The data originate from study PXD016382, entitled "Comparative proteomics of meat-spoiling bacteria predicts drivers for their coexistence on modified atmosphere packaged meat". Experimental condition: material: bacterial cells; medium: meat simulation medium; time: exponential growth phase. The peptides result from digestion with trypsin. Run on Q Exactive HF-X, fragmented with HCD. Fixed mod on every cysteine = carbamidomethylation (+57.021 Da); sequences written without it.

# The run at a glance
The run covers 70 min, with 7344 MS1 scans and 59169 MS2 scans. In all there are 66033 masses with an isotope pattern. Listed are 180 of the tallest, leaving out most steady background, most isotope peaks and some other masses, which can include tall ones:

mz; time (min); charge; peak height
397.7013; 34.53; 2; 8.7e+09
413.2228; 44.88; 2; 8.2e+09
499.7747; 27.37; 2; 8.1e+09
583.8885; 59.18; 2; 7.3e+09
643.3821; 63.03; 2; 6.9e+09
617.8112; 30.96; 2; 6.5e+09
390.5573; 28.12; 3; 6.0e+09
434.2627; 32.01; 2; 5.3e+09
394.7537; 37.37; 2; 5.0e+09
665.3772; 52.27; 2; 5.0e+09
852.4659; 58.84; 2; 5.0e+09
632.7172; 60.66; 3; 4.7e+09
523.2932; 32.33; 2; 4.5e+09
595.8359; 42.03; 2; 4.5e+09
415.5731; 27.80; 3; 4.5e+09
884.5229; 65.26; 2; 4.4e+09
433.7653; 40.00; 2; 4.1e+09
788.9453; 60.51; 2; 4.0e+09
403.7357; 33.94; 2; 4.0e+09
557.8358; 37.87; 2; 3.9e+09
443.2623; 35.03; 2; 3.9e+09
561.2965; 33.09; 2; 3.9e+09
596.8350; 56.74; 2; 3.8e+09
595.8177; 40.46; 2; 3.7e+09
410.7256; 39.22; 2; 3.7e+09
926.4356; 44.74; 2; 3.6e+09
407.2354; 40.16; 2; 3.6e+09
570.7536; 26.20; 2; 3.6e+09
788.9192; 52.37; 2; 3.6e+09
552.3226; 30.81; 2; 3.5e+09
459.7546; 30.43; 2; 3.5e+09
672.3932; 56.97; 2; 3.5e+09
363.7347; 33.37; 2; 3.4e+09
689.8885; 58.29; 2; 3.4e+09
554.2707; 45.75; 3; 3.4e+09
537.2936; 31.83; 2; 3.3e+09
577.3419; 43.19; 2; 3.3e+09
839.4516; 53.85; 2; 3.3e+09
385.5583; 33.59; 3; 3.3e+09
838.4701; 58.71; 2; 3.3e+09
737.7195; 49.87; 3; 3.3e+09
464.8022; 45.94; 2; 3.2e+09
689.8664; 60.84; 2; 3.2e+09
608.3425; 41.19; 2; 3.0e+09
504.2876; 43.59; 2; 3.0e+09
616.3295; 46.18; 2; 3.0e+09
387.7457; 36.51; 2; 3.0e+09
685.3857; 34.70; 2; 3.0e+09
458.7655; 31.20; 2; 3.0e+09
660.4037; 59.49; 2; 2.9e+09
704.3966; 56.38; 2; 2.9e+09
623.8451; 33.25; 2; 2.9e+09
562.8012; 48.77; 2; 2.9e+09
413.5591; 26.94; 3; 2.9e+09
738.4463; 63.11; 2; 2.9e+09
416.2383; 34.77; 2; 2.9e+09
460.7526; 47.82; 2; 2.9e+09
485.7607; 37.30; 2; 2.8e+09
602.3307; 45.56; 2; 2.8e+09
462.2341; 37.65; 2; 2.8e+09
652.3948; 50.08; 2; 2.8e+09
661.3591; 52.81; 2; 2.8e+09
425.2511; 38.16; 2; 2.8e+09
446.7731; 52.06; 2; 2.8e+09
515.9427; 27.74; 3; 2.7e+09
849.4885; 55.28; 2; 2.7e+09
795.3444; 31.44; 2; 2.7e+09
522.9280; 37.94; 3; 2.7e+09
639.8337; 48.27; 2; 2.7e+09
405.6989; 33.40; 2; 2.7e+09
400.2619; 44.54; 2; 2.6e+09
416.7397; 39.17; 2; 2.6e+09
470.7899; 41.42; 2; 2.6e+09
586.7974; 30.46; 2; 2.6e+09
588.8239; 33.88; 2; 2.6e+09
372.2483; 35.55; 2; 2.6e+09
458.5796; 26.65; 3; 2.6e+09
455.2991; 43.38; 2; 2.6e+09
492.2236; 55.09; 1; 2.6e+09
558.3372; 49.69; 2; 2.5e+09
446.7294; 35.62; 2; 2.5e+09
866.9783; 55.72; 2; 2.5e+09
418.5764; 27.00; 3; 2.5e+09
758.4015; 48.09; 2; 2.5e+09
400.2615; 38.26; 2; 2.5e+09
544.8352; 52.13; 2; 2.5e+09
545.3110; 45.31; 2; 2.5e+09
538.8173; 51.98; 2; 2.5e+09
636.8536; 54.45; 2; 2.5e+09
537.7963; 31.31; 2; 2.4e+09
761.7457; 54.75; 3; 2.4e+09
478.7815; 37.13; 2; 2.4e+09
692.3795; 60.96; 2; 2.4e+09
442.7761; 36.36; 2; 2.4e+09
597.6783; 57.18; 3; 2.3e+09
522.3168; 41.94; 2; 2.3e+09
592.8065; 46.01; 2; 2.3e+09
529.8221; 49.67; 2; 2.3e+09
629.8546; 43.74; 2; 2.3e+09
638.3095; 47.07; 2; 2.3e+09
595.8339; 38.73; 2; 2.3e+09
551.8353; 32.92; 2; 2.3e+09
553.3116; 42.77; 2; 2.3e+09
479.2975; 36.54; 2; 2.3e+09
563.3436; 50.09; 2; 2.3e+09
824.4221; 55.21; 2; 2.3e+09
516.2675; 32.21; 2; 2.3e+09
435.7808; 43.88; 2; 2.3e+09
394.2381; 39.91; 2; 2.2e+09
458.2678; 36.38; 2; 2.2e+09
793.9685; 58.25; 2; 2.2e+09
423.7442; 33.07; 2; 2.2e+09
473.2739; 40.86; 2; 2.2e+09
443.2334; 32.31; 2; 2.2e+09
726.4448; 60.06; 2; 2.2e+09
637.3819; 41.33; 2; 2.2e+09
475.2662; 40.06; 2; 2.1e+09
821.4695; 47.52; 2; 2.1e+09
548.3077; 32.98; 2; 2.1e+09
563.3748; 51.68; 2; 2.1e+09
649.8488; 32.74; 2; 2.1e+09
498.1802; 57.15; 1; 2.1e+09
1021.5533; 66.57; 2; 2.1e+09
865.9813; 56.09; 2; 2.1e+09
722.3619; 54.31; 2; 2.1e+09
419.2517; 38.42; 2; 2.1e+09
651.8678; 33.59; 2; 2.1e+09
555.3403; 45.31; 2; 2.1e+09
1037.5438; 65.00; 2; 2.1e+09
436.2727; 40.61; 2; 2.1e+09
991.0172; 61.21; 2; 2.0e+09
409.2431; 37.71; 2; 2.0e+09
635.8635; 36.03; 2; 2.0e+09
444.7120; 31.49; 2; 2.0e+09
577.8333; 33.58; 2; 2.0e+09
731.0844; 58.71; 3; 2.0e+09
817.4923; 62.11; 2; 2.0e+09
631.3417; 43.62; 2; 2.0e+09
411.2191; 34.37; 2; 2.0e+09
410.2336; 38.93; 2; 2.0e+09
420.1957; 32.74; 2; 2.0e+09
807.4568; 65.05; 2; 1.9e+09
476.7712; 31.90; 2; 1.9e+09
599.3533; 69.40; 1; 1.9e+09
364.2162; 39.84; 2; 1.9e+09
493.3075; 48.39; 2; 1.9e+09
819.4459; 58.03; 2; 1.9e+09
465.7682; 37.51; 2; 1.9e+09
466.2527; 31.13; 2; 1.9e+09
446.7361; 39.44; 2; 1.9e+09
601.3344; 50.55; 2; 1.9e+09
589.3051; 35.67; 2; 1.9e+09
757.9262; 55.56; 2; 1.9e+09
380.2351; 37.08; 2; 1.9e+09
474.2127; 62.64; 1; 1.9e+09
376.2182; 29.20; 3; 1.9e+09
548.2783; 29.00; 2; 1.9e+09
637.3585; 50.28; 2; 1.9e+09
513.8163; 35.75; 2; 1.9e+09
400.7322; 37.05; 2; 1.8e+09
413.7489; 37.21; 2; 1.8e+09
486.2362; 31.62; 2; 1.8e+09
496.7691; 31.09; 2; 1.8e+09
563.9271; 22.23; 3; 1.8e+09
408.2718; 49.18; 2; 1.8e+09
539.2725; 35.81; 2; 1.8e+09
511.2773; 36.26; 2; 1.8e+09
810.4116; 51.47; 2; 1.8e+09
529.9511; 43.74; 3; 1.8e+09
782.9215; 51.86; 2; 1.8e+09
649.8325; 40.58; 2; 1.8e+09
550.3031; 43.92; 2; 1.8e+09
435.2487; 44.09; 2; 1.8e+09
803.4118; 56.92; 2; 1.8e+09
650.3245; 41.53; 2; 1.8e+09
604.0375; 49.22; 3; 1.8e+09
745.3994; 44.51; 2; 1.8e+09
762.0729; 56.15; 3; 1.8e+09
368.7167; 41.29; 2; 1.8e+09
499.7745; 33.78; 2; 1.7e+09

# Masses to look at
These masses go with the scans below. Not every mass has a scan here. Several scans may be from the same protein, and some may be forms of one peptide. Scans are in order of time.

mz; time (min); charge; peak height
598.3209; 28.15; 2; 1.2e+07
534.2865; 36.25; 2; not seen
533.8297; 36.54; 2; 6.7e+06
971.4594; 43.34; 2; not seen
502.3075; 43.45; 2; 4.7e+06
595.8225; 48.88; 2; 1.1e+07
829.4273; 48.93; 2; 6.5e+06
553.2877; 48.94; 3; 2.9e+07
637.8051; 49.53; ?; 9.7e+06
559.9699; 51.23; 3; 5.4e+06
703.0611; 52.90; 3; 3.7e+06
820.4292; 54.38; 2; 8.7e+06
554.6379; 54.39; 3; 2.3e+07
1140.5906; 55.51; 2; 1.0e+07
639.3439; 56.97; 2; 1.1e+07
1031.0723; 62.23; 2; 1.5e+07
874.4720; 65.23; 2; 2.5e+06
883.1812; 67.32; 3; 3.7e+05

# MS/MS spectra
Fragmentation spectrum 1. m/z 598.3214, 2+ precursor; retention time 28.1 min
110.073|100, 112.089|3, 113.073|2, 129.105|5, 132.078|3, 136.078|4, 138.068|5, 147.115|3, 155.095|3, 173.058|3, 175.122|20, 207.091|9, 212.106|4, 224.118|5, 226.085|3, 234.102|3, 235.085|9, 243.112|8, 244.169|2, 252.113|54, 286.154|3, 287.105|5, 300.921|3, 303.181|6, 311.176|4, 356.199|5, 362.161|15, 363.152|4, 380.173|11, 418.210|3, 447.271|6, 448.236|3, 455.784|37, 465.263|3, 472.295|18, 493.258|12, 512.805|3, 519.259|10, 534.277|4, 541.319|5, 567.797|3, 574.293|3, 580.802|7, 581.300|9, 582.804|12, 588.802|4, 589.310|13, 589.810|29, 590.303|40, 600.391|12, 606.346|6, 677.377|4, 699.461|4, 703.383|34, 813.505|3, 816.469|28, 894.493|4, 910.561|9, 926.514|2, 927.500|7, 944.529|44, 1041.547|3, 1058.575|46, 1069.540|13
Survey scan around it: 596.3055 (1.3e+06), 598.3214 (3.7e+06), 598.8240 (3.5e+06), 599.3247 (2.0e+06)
Peptide call: HNQLLATNER
Estimated probability: 99%
Source protein: Thiol reductant ABC exporter subunit CydC (cydC, A0A1D2M062)
Ions assigned:
Imm-H	110.073
Imm-R-NH3	112.089
y1	175.122
a2	224.118
b2-H2O	234.102
b2-NH3	235.085
int NQ	243.112
b2	252.113
y2-H2O	286.154
int NQL	356.199
b3-H2O	362.161
b3	380.173
y3	418.210
a4	465.263
b4	493.258
y4	519.259
precursor-H2O++	589.310
precursor-NH3++	589.810
y5	590.303
b5	606.346
b6	677.377
y6	703.383
y7	816.469
y8-H2O	926.514
y8-NH3	927.500
y8	944.529
y9-NH3	1041.547
y9	1058.575

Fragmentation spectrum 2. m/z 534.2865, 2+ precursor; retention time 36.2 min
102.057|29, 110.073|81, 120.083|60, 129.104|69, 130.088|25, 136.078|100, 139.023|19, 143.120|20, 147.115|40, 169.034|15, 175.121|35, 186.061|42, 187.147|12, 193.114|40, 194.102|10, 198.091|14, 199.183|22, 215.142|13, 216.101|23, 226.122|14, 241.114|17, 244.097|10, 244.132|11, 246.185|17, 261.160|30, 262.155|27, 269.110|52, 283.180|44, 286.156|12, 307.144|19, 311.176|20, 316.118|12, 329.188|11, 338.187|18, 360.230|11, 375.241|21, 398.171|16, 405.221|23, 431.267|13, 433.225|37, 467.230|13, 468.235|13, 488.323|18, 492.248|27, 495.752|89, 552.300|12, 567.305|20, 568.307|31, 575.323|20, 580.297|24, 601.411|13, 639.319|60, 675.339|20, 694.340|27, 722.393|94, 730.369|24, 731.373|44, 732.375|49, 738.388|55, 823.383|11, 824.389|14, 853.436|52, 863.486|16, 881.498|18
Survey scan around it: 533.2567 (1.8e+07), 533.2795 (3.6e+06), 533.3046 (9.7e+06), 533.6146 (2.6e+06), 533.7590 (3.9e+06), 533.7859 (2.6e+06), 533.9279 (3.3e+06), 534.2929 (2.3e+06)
Peptide call: GGTIVFSSNGK isolated at M+1
Estimated probability: 98%
Source protein: MBL fold metallo-hydrolase (CNY62_11615, A0A1D2LHJ4)
Ions assigned:
Imm-F	120.083
y1-H2O	129.104
y1-NH3	130.088
y1	147.115
b3-H2O	198.091
b3	216.101
b4-H2O	311.176
b4	329.188
y5	492.248
b6	575.323
y6	639.319
y7	738.388

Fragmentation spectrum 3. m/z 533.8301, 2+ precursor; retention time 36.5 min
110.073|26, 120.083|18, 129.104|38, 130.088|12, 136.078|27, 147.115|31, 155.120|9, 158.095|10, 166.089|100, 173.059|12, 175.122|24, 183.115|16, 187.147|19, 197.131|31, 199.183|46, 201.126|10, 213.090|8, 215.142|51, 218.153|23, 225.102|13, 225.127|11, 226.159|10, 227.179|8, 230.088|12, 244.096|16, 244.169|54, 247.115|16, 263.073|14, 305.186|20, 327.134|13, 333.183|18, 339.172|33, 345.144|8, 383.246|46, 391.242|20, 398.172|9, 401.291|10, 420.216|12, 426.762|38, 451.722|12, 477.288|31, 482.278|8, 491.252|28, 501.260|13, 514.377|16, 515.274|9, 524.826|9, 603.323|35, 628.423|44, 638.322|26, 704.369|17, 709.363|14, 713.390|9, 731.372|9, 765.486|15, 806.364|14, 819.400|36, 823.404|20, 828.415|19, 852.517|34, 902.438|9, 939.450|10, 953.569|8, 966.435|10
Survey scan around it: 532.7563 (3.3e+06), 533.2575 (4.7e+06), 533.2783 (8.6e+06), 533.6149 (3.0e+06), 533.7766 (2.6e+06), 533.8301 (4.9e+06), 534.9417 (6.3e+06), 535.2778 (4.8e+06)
Peptide call: LTSHNLILR
Estimated probability: 99%
Source protein: Thiol reductant ABC exporter subunit CydC (cydC, A0A1D2M062)
Ions assigned:
Imm-H	110.073
y1-NH3	158.095
y1	175.122
a2	187.147
b2-H2O	197.131
b2	215.142
y6++	383.246
y3	401.291
y7++	426.762
y8++	477.288
y4	514.377
precursor-H2O++	524.826
y5	628.423
y6	765.486
y7	852.517
y8	953.569

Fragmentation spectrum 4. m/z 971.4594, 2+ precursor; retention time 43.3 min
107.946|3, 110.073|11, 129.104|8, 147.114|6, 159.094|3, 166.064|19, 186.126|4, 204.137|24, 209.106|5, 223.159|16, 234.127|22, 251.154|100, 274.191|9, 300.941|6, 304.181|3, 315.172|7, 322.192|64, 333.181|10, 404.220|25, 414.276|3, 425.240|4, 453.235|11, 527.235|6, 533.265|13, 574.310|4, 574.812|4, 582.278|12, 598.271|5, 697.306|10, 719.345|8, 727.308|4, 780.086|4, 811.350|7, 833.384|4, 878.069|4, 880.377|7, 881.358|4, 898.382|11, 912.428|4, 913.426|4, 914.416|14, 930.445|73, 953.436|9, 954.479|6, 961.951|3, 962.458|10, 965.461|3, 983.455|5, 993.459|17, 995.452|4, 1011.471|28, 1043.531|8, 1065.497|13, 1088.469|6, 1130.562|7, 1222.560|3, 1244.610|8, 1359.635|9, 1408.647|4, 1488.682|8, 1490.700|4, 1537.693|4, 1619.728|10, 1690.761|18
Peptide call: LHAMEDNSLPNWEAEGK isolated at M+1
Estimated probability: 99%
Source protein: Thiol reductant ABC exporter subunit CydC (cydC, A0A1D2M062)
Ions assigned:
Imm-H	110.073
y1-H2O	129.104
y1	147.114
Imm-W	159.094
y2-H2O	186.126
y2	204.137
int HA	209.106
a2	223.159
b2	251.154
b3-H2O	304.181
y3-H2O	315.172
b3	322.192
y3	333.181
y4	404.220
a4	425.240
b4	453.235
int PNWE	527.235
y5	533.265
b5	582.278
int PNWEA	598.271
b6	697.306
y6	719.345
b7	811.350
y7	833.384
b8-H2O	880.377
b8-NH3	881.358
b8	898.382
y8-H2O	912.428
y8-NH3	913.426
y16++	914.416
y8	930.445
precursor-H2O++	961.951
precursor-H2O++ iso1	962.458
b9-H2O	993.459
b9	1011.471
y9	1043.531
y10	1130.562
b11	1222.560
y11	1244.610
y12	1359.635
b12	1408.647
y13	1488.682
b13	1537.693
y14	1619.728
y15	1690.761

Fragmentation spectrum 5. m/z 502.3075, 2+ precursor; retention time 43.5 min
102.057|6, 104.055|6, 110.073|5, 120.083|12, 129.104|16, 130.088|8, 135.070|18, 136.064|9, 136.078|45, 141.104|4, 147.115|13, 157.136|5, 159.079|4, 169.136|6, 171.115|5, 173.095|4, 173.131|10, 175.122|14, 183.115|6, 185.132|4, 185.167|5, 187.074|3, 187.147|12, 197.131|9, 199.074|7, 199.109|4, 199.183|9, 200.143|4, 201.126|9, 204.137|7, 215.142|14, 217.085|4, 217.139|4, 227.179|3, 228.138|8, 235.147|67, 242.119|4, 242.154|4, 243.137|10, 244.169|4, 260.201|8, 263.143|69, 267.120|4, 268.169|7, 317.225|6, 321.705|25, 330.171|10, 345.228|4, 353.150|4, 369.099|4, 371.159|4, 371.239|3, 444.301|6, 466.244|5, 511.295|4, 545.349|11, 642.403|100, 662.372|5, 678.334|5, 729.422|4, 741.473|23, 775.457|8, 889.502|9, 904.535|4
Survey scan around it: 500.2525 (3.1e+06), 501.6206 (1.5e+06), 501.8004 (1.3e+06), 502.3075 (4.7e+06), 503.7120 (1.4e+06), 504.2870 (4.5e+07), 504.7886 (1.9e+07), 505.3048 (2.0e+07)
Peptide call: VYVPTVAVR
Estimated probability: 99%
Source protein: Thiol reductant ABC exporter subunit CydC (cydC, A0A1D2M062)
Ions assigned:
Imm-Y	136.078
int VP-CO	169.136
int VA	171.115
int TV-CO	173.131
y1	175.122
int TV-H2O	183.115
int VP	197.131
int PT	199.109
int TV	201.126
a2	235.147
b2	263.143
y6++	321.705
y3	345.228
y7++	371.239
y4	444.301
y5	545.349
y6	642.403
y7	741.473
y8	904.535

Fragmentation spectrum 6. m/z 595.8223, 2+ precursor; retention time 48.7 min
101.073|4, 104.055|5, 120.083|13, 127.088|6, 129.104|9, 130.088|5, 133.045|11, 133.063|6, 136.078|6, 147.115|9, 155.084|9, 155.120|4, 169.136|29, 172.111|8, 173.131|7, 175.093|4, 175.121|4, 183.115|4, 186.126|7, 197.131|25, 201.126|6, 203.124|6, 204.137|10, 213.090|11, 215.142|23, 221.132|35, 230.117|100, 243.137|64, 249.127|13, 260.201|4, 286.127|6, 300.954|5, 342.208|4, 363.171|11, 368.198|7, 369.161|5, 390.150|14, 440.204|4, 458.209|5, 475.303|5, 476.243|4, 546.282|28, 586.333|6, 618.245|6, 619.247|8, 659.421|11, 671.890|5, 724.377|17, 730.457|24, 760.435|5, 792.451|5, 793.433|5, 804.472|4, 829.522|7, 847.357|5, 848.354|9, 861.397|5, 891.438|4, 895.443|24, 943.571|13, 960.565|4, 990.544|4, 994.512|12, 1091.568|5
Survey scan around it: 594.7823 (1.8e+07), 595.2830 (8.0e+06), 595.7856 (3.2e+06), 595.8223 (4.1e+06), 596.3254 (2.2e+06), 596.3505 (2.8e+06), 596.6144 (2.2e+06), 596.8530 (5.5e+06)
Peptide call: VPVGNPFFEGK
Estimated probability: 99%
Source protein: Regulator (rnyF, A0A1D2LH24)
Ions assigned:
Imm-F	120.083
y1-H2O	129.104
y1-NH3	130.088
y1	147.115
a2	169.136
y2-H2O	186.126
b2	197.131
y2	204.137
int PVGN	368.198
y10++	546.282
y6	724.377
y8	895.443
y9	994.512
y10	1091.568
Likely interfering peptide: TFNVALASQIK, charge 2, m/z 596.35; its peaks: b2 249.127, y2 260.201, b3 363.171, y6 659.421, y7 730.457, y8 829.522, y9 943.571

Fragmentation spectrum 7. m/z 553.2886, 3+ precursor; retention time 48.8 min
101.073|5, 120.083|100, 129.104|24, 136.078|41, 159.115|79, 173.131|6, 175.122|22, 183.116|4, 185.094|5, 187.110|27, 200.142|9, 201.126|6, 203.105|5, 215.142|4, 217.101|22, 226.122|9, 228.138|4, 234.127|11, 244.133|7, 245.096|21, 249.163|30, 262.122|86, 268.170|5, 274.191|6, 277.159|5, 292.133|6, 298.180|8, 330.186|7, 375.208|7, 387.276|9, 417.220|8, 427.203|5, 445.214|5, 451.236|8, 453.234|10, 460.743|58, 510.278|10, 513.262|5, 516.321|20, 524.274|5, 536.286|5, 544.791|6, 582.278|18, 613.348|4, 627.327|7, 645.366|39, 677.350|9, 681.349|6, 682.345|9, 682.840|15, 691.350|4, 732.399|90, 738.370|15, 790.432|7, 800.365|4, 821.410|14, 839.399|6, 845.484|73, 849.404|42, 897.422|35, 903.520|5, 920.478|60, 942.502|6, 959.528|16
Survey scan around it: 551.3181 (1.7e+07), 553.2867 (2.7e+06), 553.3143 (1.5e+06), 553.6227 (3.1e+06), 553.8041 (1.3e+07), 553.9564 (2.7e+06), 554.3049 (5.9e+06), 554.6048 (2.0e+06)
Peptide call: LYQLDKPSFDFER
Estimated probability: 99%
Source protein: Thiol reductant ABC exporter subunit CydC (cydC, A0A1D2M062)
Ions assigned:
Imm-Q	101.073
Imm-F	120.083
Imm-Y	136.078
y1	175.122
y3++	226.122
a2	249.163
b2	277.159
y3	451.236
y8++	513.262
y11-H2O++	682.345
y11-NH3++	682.840
y11++	691.350
y6	800.365
y7	897.422

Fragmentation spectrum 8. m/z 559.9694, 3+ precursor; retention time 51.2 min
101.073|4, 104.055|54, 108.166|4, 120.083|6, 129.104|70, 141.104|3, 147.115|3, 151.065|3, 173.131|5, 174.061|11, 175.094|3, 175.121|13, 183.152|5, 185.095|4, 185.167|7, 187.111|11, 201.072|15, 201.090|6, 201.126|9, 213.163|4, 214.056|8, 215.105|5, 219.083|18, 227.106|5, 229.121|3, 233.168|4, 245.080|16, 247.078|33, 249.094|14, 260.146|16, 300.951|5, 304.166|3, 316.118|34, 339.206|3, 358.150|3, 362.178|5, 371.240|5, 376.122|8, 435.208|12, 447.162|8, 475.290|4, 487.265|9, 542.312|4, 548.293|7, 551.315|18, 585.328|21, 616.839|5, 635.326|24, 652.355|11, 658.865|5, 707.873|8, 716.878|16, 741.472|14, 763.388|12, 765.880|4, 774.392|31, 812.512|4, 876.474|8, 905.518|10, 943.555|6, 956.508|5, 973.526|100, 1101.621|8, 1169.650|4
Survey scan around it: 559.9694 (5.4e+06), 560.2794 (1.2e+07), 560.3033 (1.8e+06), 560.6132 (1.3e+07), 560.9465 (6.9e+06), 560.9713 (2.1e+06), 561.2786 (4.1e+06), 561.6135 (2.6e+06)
Peptide call: TM(ox)IFPEMAPLKVER
Estimated probability: 99%
Source protein: Thiol reductant ABC exporter subunit CydC (cydC, A0A1D2M062)
Ions assigned:
Imm-M	104.055
Imm-F	120.083
y1	175.121
b2-CH4SO	185.095
b2	249.094
y2	304.166
b3	362.178
y6++	371.240
y10++	585.328
y11++	658.865
y6	741.472
y7	812.512
y8	943.555
y10	1169.650
Likely interfering peptide: MDEAMKPLQSLMER, charge 3, m/z 560.28; its peaks: b2 247.078, b3 376.122, y3 435.208, b4 447.162, y4 548.293, y5 635.326, y6 763.388, y7 876.474, y8 973.526, y9 1101.621

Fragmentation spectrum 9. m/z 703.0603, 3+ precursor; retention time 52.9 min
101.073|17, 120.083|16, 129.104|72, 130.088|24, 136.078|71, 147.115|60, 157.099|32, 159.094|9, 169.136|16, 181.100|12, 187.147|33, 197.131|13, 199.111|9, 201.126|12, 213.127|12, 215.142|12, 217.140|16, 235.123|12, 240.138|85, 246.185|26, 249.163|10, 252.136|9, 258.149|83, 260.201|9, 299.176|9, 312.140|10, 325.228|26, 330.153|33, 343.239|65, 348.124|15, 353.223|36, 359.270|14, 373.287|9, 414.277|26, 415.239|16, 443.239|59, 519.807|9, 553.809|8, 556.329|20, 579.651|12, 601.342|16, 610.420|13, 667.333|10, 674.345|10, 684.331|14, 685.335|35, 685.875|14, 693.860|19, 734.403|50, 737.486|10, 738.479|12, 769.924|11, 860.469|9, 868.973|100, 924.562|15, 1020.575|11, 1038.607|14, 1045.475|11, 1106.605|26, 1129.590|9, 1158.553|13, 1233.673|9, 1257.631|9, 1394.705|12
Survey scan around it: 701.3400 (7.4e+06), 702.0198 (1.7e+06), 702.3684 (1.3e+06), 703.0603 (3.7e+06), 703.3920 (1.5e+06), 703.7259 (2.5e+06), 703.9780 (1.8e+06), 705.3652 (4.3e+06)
Peptide call: GVTIPTAPHNVNMTFIAPVK
Estimated probability: 99%
Source protein: MBL fold metallo-hydrolase (CNY62_11615, A0A1D2LHJ4)
Ions assigned:
Imm-F	120.083
a2	129.104
y1-NH3	130.088
y1	147.115
b2	157.099
int PV-CO	169.136
int PT-H2O	181.100
int TI-CO	187.147
int PV	197.131
int PT	199.111
int VT	201.126
int TI	215.142
int PH	235.123
b3-H2O	240.138
y2	246.185
b3	258.149
y3-H2O	325.228
y3	343.239
b4-H2O	353.223
y4	414.277
y12++	685.875
y13++	734.403
y14++	769.924
y16-NH3++	860.469
y16++	868.973
y9	1020.575
y11	1233.673

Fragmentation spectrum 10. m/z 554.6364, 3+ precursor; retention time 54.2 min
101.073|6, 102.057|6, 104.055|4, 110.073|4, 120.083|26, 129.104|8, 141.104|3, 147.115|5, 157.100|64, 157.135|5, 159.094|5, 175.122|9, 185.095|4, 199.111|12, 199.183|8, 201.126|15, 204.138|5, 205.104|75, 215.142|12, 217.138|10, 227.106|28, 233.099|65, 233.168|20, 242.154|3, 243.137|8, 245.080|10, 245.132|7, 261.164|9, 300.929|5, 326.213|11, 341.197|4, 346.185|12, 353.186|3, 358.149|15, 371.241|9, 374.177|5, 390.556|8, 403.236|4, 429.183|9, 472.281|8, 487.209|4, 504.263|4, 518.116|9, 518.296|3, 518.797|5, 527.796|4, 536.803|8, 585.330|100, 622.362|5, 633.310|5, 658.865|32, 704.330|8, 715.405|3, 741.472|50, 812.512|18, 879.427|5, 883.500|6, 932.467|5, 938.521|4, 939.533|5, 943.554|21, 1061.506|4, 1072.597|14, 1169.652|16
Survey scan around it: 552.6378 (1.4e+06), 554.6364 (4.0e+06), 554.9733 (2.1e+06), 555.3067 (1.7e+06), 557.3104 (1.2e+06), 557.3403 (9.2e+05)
Compared with scan 8, this peptide measures about 16.00 Da lighter. Recurring here: scan 8's y1, y6, y6++, y7, y8, y10, y10++ and y11++. Shifted by that mass: that scan's b2 to 233.099, b3 to 346.185.
Peptide call: TMIFPEMAPLKVER
Estimated probability: 99%
Source protein: Thiol reductant ABC exporter subunit CydC (cydC, A0A1D2M062)
Ions assigned:
Imm-E	102.057
Imm-M	104.055
Imm-F	120.083
y1	175.122
int PE-CO	199.111
a2	205.104
int FP-CO	217.138
int PE	227.106
b2	233.099
int IF-CO	233.168
int FP	245.132
int IF	261.164
b3	346.185
int PEM	358.149
y6++	371.241
int FPE	374.177
y3	403.236
int PEMA	429.183
y8++	472.281
y9-H2O++	527.796
y9++	536.803
y10++	585.330
y11++	658.865
y12++	715.405
y6	741.472
y7	812.512
y8	943.554
y9	1072.597
y10	1169.652

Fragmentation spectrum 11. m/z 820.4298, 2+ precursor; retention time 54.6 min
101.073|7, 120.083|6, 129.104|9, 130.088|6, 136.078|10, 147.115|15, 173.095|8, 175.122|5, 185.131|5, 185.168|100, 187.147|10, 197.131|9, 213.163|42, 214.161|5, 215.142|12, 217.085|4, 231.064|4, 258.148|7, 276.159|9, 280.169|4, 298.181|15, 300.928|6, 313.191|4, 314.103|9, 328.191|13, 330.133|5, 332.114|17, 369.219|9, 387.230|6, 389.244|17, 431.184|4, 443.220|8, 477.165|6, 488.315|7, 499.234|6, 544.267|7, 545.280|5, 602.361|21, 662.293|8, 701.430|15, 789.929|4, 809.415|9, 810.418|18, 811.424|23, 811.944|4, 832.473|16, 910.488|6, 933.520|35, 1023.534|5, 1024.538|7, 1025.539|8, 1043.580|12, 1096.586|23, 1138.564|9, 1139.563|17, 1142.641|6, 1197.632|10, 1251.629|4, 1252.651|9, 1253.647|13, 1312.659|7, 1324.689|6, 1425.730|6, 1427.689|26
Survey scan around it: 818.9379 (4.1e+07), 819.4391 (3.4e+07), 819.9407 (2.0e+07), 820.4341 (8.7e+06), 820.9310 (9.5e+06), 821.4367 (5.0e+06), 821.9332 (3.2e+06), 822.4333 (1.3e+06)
Peptide call: LVDDTYTMVNVLEK
Estimated probability: 99%
Source protein: NAD(P)H-dependent oxidoreductase (CNY62_03520, A0A1D2KBC5)
Ions assigned:
y1-H2O	129.104
y1-NH3	130.088
Imm-Y	136.078
y1	147.115
a2	185.168
b2	213.163
int DT	217.085
int DD	231.064
y2-H2O	258.148
y2	276.159
int VNV	313.191
int DDT-H2O	314.103
b3	328.191
int VDD	330.133
int DDT	332.114
y3	389.244
int VDDT	431.184
b4	443.220
y4	488.315
b5	544.267
y5	602.361
y6	701.430
precursor-H2O++	811.424
y7	832.473
y8	933.520
y9	1096.586
y10	1197.632
y11	1312.659
y12	1427.689

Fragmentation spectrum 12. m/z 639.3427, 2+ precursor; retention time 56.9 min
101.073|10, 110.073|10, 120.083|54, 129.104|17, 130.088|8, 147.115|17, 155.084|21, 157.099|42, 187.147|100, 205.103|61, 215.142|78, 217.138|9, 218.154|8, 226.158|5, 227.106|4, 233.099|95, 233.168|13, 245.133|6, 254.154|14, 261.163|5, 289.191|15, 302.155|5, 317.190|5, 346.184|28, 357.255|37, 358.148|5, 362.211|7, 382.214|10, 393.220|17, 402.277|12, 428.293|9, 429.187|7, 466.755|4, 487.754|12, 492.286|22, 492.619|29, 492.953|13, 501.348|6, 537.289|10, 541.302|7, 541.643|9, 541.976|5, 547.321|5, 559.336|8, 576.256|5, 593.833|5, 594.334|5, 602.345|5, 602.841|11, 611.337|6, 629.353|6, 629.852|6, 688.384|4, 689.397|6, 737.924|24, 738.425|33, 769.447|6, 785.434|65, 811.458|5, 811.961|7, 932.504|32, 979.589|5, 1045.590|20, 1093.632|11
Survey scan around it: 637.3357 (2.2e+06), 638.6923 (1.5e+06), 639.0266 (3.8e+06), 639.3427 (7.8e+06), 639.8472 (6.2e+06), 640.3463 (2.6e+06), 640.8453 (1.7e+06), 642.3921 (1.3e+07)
Compared with scan 10, the neutral mass is about 384.22 Da lighter. The peaks in common include scan 10's b2 and b3. Moved by the same mass: scan 10's y6 to 357.255 (y3 here), y7 to 428.293 (y4 here), y8 to 559.336 (y5 here), y9 to 688.384 (y6 here), y10 to 785.434 (y7 here).
Peptide call: TMIFPEMAPLK
Estimated probability: 99%
Source protein: Thiol reductant ABC exporter subunit CydC (cydC, A0A1D2M062)
Ions assigned:
Imm-F	120.083
y1-H2O	129.104
y1-NH3	130.088
y1	147.115
a2	205.103
int MI-CO	217.138
int PE	227.106
b2	233.099
int IF-CO	233.168
int MI	245.133
int IF	261.163
b3	346.184
y3	357.255
int PEM	358.148
y7++	393.220
y4	428.293
int PEMA	429.187
y8++	466.755
y5	559.336
y6	688.384
y7	785.434
y8	932.504
y9	1045.590

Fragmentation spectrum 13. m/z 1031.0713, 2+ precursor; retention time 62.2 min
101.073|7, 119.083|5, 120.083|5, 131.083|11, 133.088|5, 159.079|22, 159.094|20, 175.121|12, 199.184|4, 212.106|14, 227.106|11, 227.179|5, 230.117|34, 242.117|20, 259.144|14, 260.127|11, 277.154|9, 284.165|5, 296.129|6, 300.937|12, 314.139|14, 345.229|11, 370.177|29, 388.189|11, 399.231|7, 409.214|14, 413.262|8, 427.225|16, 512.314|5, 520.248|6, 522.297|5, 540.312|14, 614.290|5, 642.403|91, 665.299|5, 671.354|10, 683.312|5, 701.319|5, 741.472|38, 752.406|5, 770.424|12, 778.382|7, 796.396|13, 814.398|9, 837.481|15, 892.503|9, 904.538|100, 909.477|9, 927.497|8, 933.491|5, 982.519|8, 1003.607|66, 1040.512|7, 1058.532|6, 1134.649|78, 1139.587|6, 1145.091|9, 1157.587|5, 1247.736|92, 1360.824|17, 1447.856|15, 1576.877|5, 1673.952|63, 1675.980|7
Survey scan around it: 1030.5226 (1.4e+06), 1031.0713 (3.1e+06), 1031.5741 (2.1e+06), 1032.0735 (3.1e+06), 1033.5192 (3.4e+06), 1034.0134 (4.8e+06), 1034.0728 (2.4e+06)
Compared with scan 5, this peptide measures about 1057.53 Da heavier. Shared peaks include scan 5's y1, y3, y6, y7 and y8.
Peptide call: SATQPESILMVYVPTVAVR
Estimated probability: 99%
Source protein: Thiol reductant ABC exporter subunit CydC (cydC, A0A1D2M062)
Ions assigned:
Imm-Q	101.073
a2	131.083
b2	159.079
y1	175.121
int IL-CO	199.184
int TQ-H2O	212.106
int PE	227.106
int IL	227.179
int TQ	230.117
b3-H2O	242.117
b3	260.127
int PES-H2O	296.129
int PES	314.139
y3	345.229
b4-H2O	370.177
b4	388.189
int PESI	427.225
int PESIL	540.312
b6	614.290
y6	642.403
int PESILM	671.354
b7-H2O	683.312
b7	701.319
y7	741.472
b8-H2O	796.396
b8	814.398
y15++	837.481
y16-H2O++	892.503
y8	904.538
b9-H2O	909.477
b9	927.497
y9	1003.607
b10	1058.532
y10	1134.649
b11-H2O	1139.587
y11	1247.736
y12	1360.824
y13	1447.856
y15	1673.952

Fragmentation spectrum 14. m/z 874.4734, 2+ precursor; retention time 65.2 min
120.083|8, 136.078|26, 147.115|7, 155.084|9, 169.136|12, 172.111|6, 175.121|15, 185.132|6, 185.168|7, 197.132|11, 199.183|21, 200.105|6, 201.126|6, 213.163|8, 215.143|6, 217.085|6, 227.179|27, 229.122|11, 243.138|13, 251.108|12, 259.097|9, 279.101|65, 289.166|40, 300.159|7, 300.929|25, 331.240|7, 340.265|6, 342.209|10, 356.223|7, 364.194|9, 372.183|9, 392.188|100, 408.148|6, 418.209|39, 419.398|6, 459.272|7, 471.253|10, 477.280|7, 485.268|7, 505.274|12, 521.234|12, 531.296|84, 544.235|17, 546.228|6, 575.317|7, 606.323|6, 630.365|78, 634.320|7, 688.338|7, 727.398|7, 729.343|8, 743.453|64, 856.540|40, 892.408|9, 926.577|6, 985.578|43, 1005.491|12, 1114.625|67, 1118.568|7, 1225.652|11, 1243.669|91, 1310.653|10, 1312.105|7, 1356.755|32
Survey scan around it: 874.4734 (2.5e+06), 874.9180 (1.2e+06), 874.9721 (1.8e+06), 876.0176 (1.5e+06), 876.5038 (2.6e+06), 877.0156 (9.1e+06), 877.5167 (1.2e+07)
Peptide call: YDLLEEELLVIENR
Estimated probability: 99%
Source protein: Thiol reductant ABC exporter subunit CydC (cydC, A0A1D2M062)
Ions assigned:
Imm-Y	136.078
y1	175.121
int LV-CO	185.168
int LL-CO	199.183
int DL-CO	201.126
int LV	213.163
int LE-CO	215.143
int LL	227.179
int DL	229.122
int LE	243.138
a2	251.108
int EE	259.097
b2	279.101
y2	289.166
int DLL	342.209
int LLE	356.223
a3	364.194
int LEE	372.183
b3	392.188
y3	418.209
int DLLE	471.253
a4	477.280
int LLEE	485.268
b4	505.274
y4	531.296
a5	606.323
y5	630.365
b5	634.320
y6	743.453
y7	856.540
b7	892.408
y8	985.578
b8	1005.491
y9	1114.625
b9	1118.568
y10-H2O	1225.652
y10	1243.669
y11	1356.755

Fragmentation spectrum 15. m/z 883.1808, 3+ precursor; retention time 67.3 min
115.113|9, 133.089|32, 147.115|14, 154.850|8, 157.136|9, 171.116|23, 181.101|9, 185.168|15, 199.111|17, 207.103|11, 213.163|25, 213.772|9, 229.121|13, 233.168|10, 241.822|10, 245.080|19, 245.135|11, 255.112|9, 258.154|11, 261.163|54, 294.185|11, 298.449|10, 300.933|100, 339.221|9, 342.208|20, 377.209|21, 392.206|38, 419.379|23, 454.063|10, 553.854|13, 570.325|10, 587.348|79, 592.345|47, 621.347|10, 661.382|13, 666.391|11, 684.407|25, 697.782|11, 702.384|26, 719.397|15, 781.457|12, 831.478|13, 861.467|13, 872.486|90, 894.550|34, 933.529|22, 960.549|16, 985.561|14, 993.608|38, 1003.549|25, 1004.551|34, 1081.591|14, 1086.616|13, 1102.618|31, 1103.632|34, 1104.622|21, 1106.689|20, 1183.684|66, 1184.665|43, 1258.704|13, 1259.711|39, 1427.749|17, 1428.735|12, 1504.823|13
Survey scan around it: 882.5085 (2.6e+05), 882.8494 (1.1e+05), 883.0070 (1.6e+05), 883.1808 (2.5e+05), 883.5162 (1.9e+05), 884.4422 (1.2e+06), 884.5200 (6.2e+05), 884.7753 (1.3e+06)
Peptide call: VLLQETPIVILDEPTIGLDPITEK isolated at M+1
Estimated probability: 90%
Source protein: Thiol reductant ABC exporter subunit CydC (cydC, A0A1D2M062)
Ions assigned:
y1	147.115
a2	185.168
b2	213.163
int ILD	342.208
y3	377.209
y5-NH3	570.325
y5	587.348
y11++	592.345
b6-H2O	666.391
b6	684.407
y6	702.384
b7	781.457
y8	872.486
b8	894.550
y17++	933.529
y9	985.561
b9	993.608
y10	1086.616
b10	1106.689
y11	1183.684
y13	1427.749

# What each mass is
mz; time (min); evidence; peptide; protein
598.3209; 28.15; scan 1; HNQLLATNER; cydC
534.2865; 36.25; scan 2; GGTIVFSSNGK isolated at M+1; MBL fold metallo-hydrolase (A0A1D2LHJ4)
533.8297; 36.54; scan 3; LTSHNLILR; cydC
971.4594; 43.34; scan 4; LHAMEDNSLPNWEAEGK isolated at M+1; cydC
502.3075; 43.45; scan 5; VYVPTVAVR; cydC
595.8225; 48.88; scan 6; VPVGNPFFEGK; rnyF
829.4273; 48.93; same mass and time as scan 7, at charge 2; LYQLDKPSFDFER; cydC
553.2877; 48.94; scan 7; LYQLDKPSFDFER; cydC
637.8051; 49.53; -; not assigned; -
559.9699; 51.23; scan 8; TM(ox)IFPEMAPLKVER; cydC
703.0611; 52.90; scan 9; GVTIPTAPHNVNMTFIAPVK; MBL fold metallo-hydrolase (A0A1D2LHJ4)
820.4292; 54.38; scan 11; LVDDTYTMVNVLEK; NAD(P)H-dependent oxidoreductase (A0A1D2KBC5)
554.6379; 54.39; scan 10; TMIFPEMAPLKVER; cydC
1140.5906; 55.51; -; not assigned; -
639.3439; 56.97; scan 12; TMIFPEMAPLK; cydC
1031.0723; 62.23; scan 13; SATQPESILMVYVPTVAVR; cydC
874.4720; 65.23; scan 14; YDLLEEELLVIENR; cydC
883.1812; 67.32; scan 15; VLLQETPIVILDEPTIGLDPITEK isolated at M+1; cydC

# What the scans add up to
- Scans 1, 3, 4, 5, 7, 8, 10, 12, 13, 14 and 15: 10 peptides of Thiol reductant ABC exporter subunit CydC (cydC, A0A1D2M062). These scans cover residues 46-64, 79-87, 223-236, 311-327, 332-345, 491-514, 559-568 and 572-584 of its 584 residues.
- Scans 2 and 9: 2 peptides of MBL fold metallo-hydrolase (CNY62_11615, A0A1D2LHJ4). These scans cover residues 136-155 and 262-272 of its 279 residues.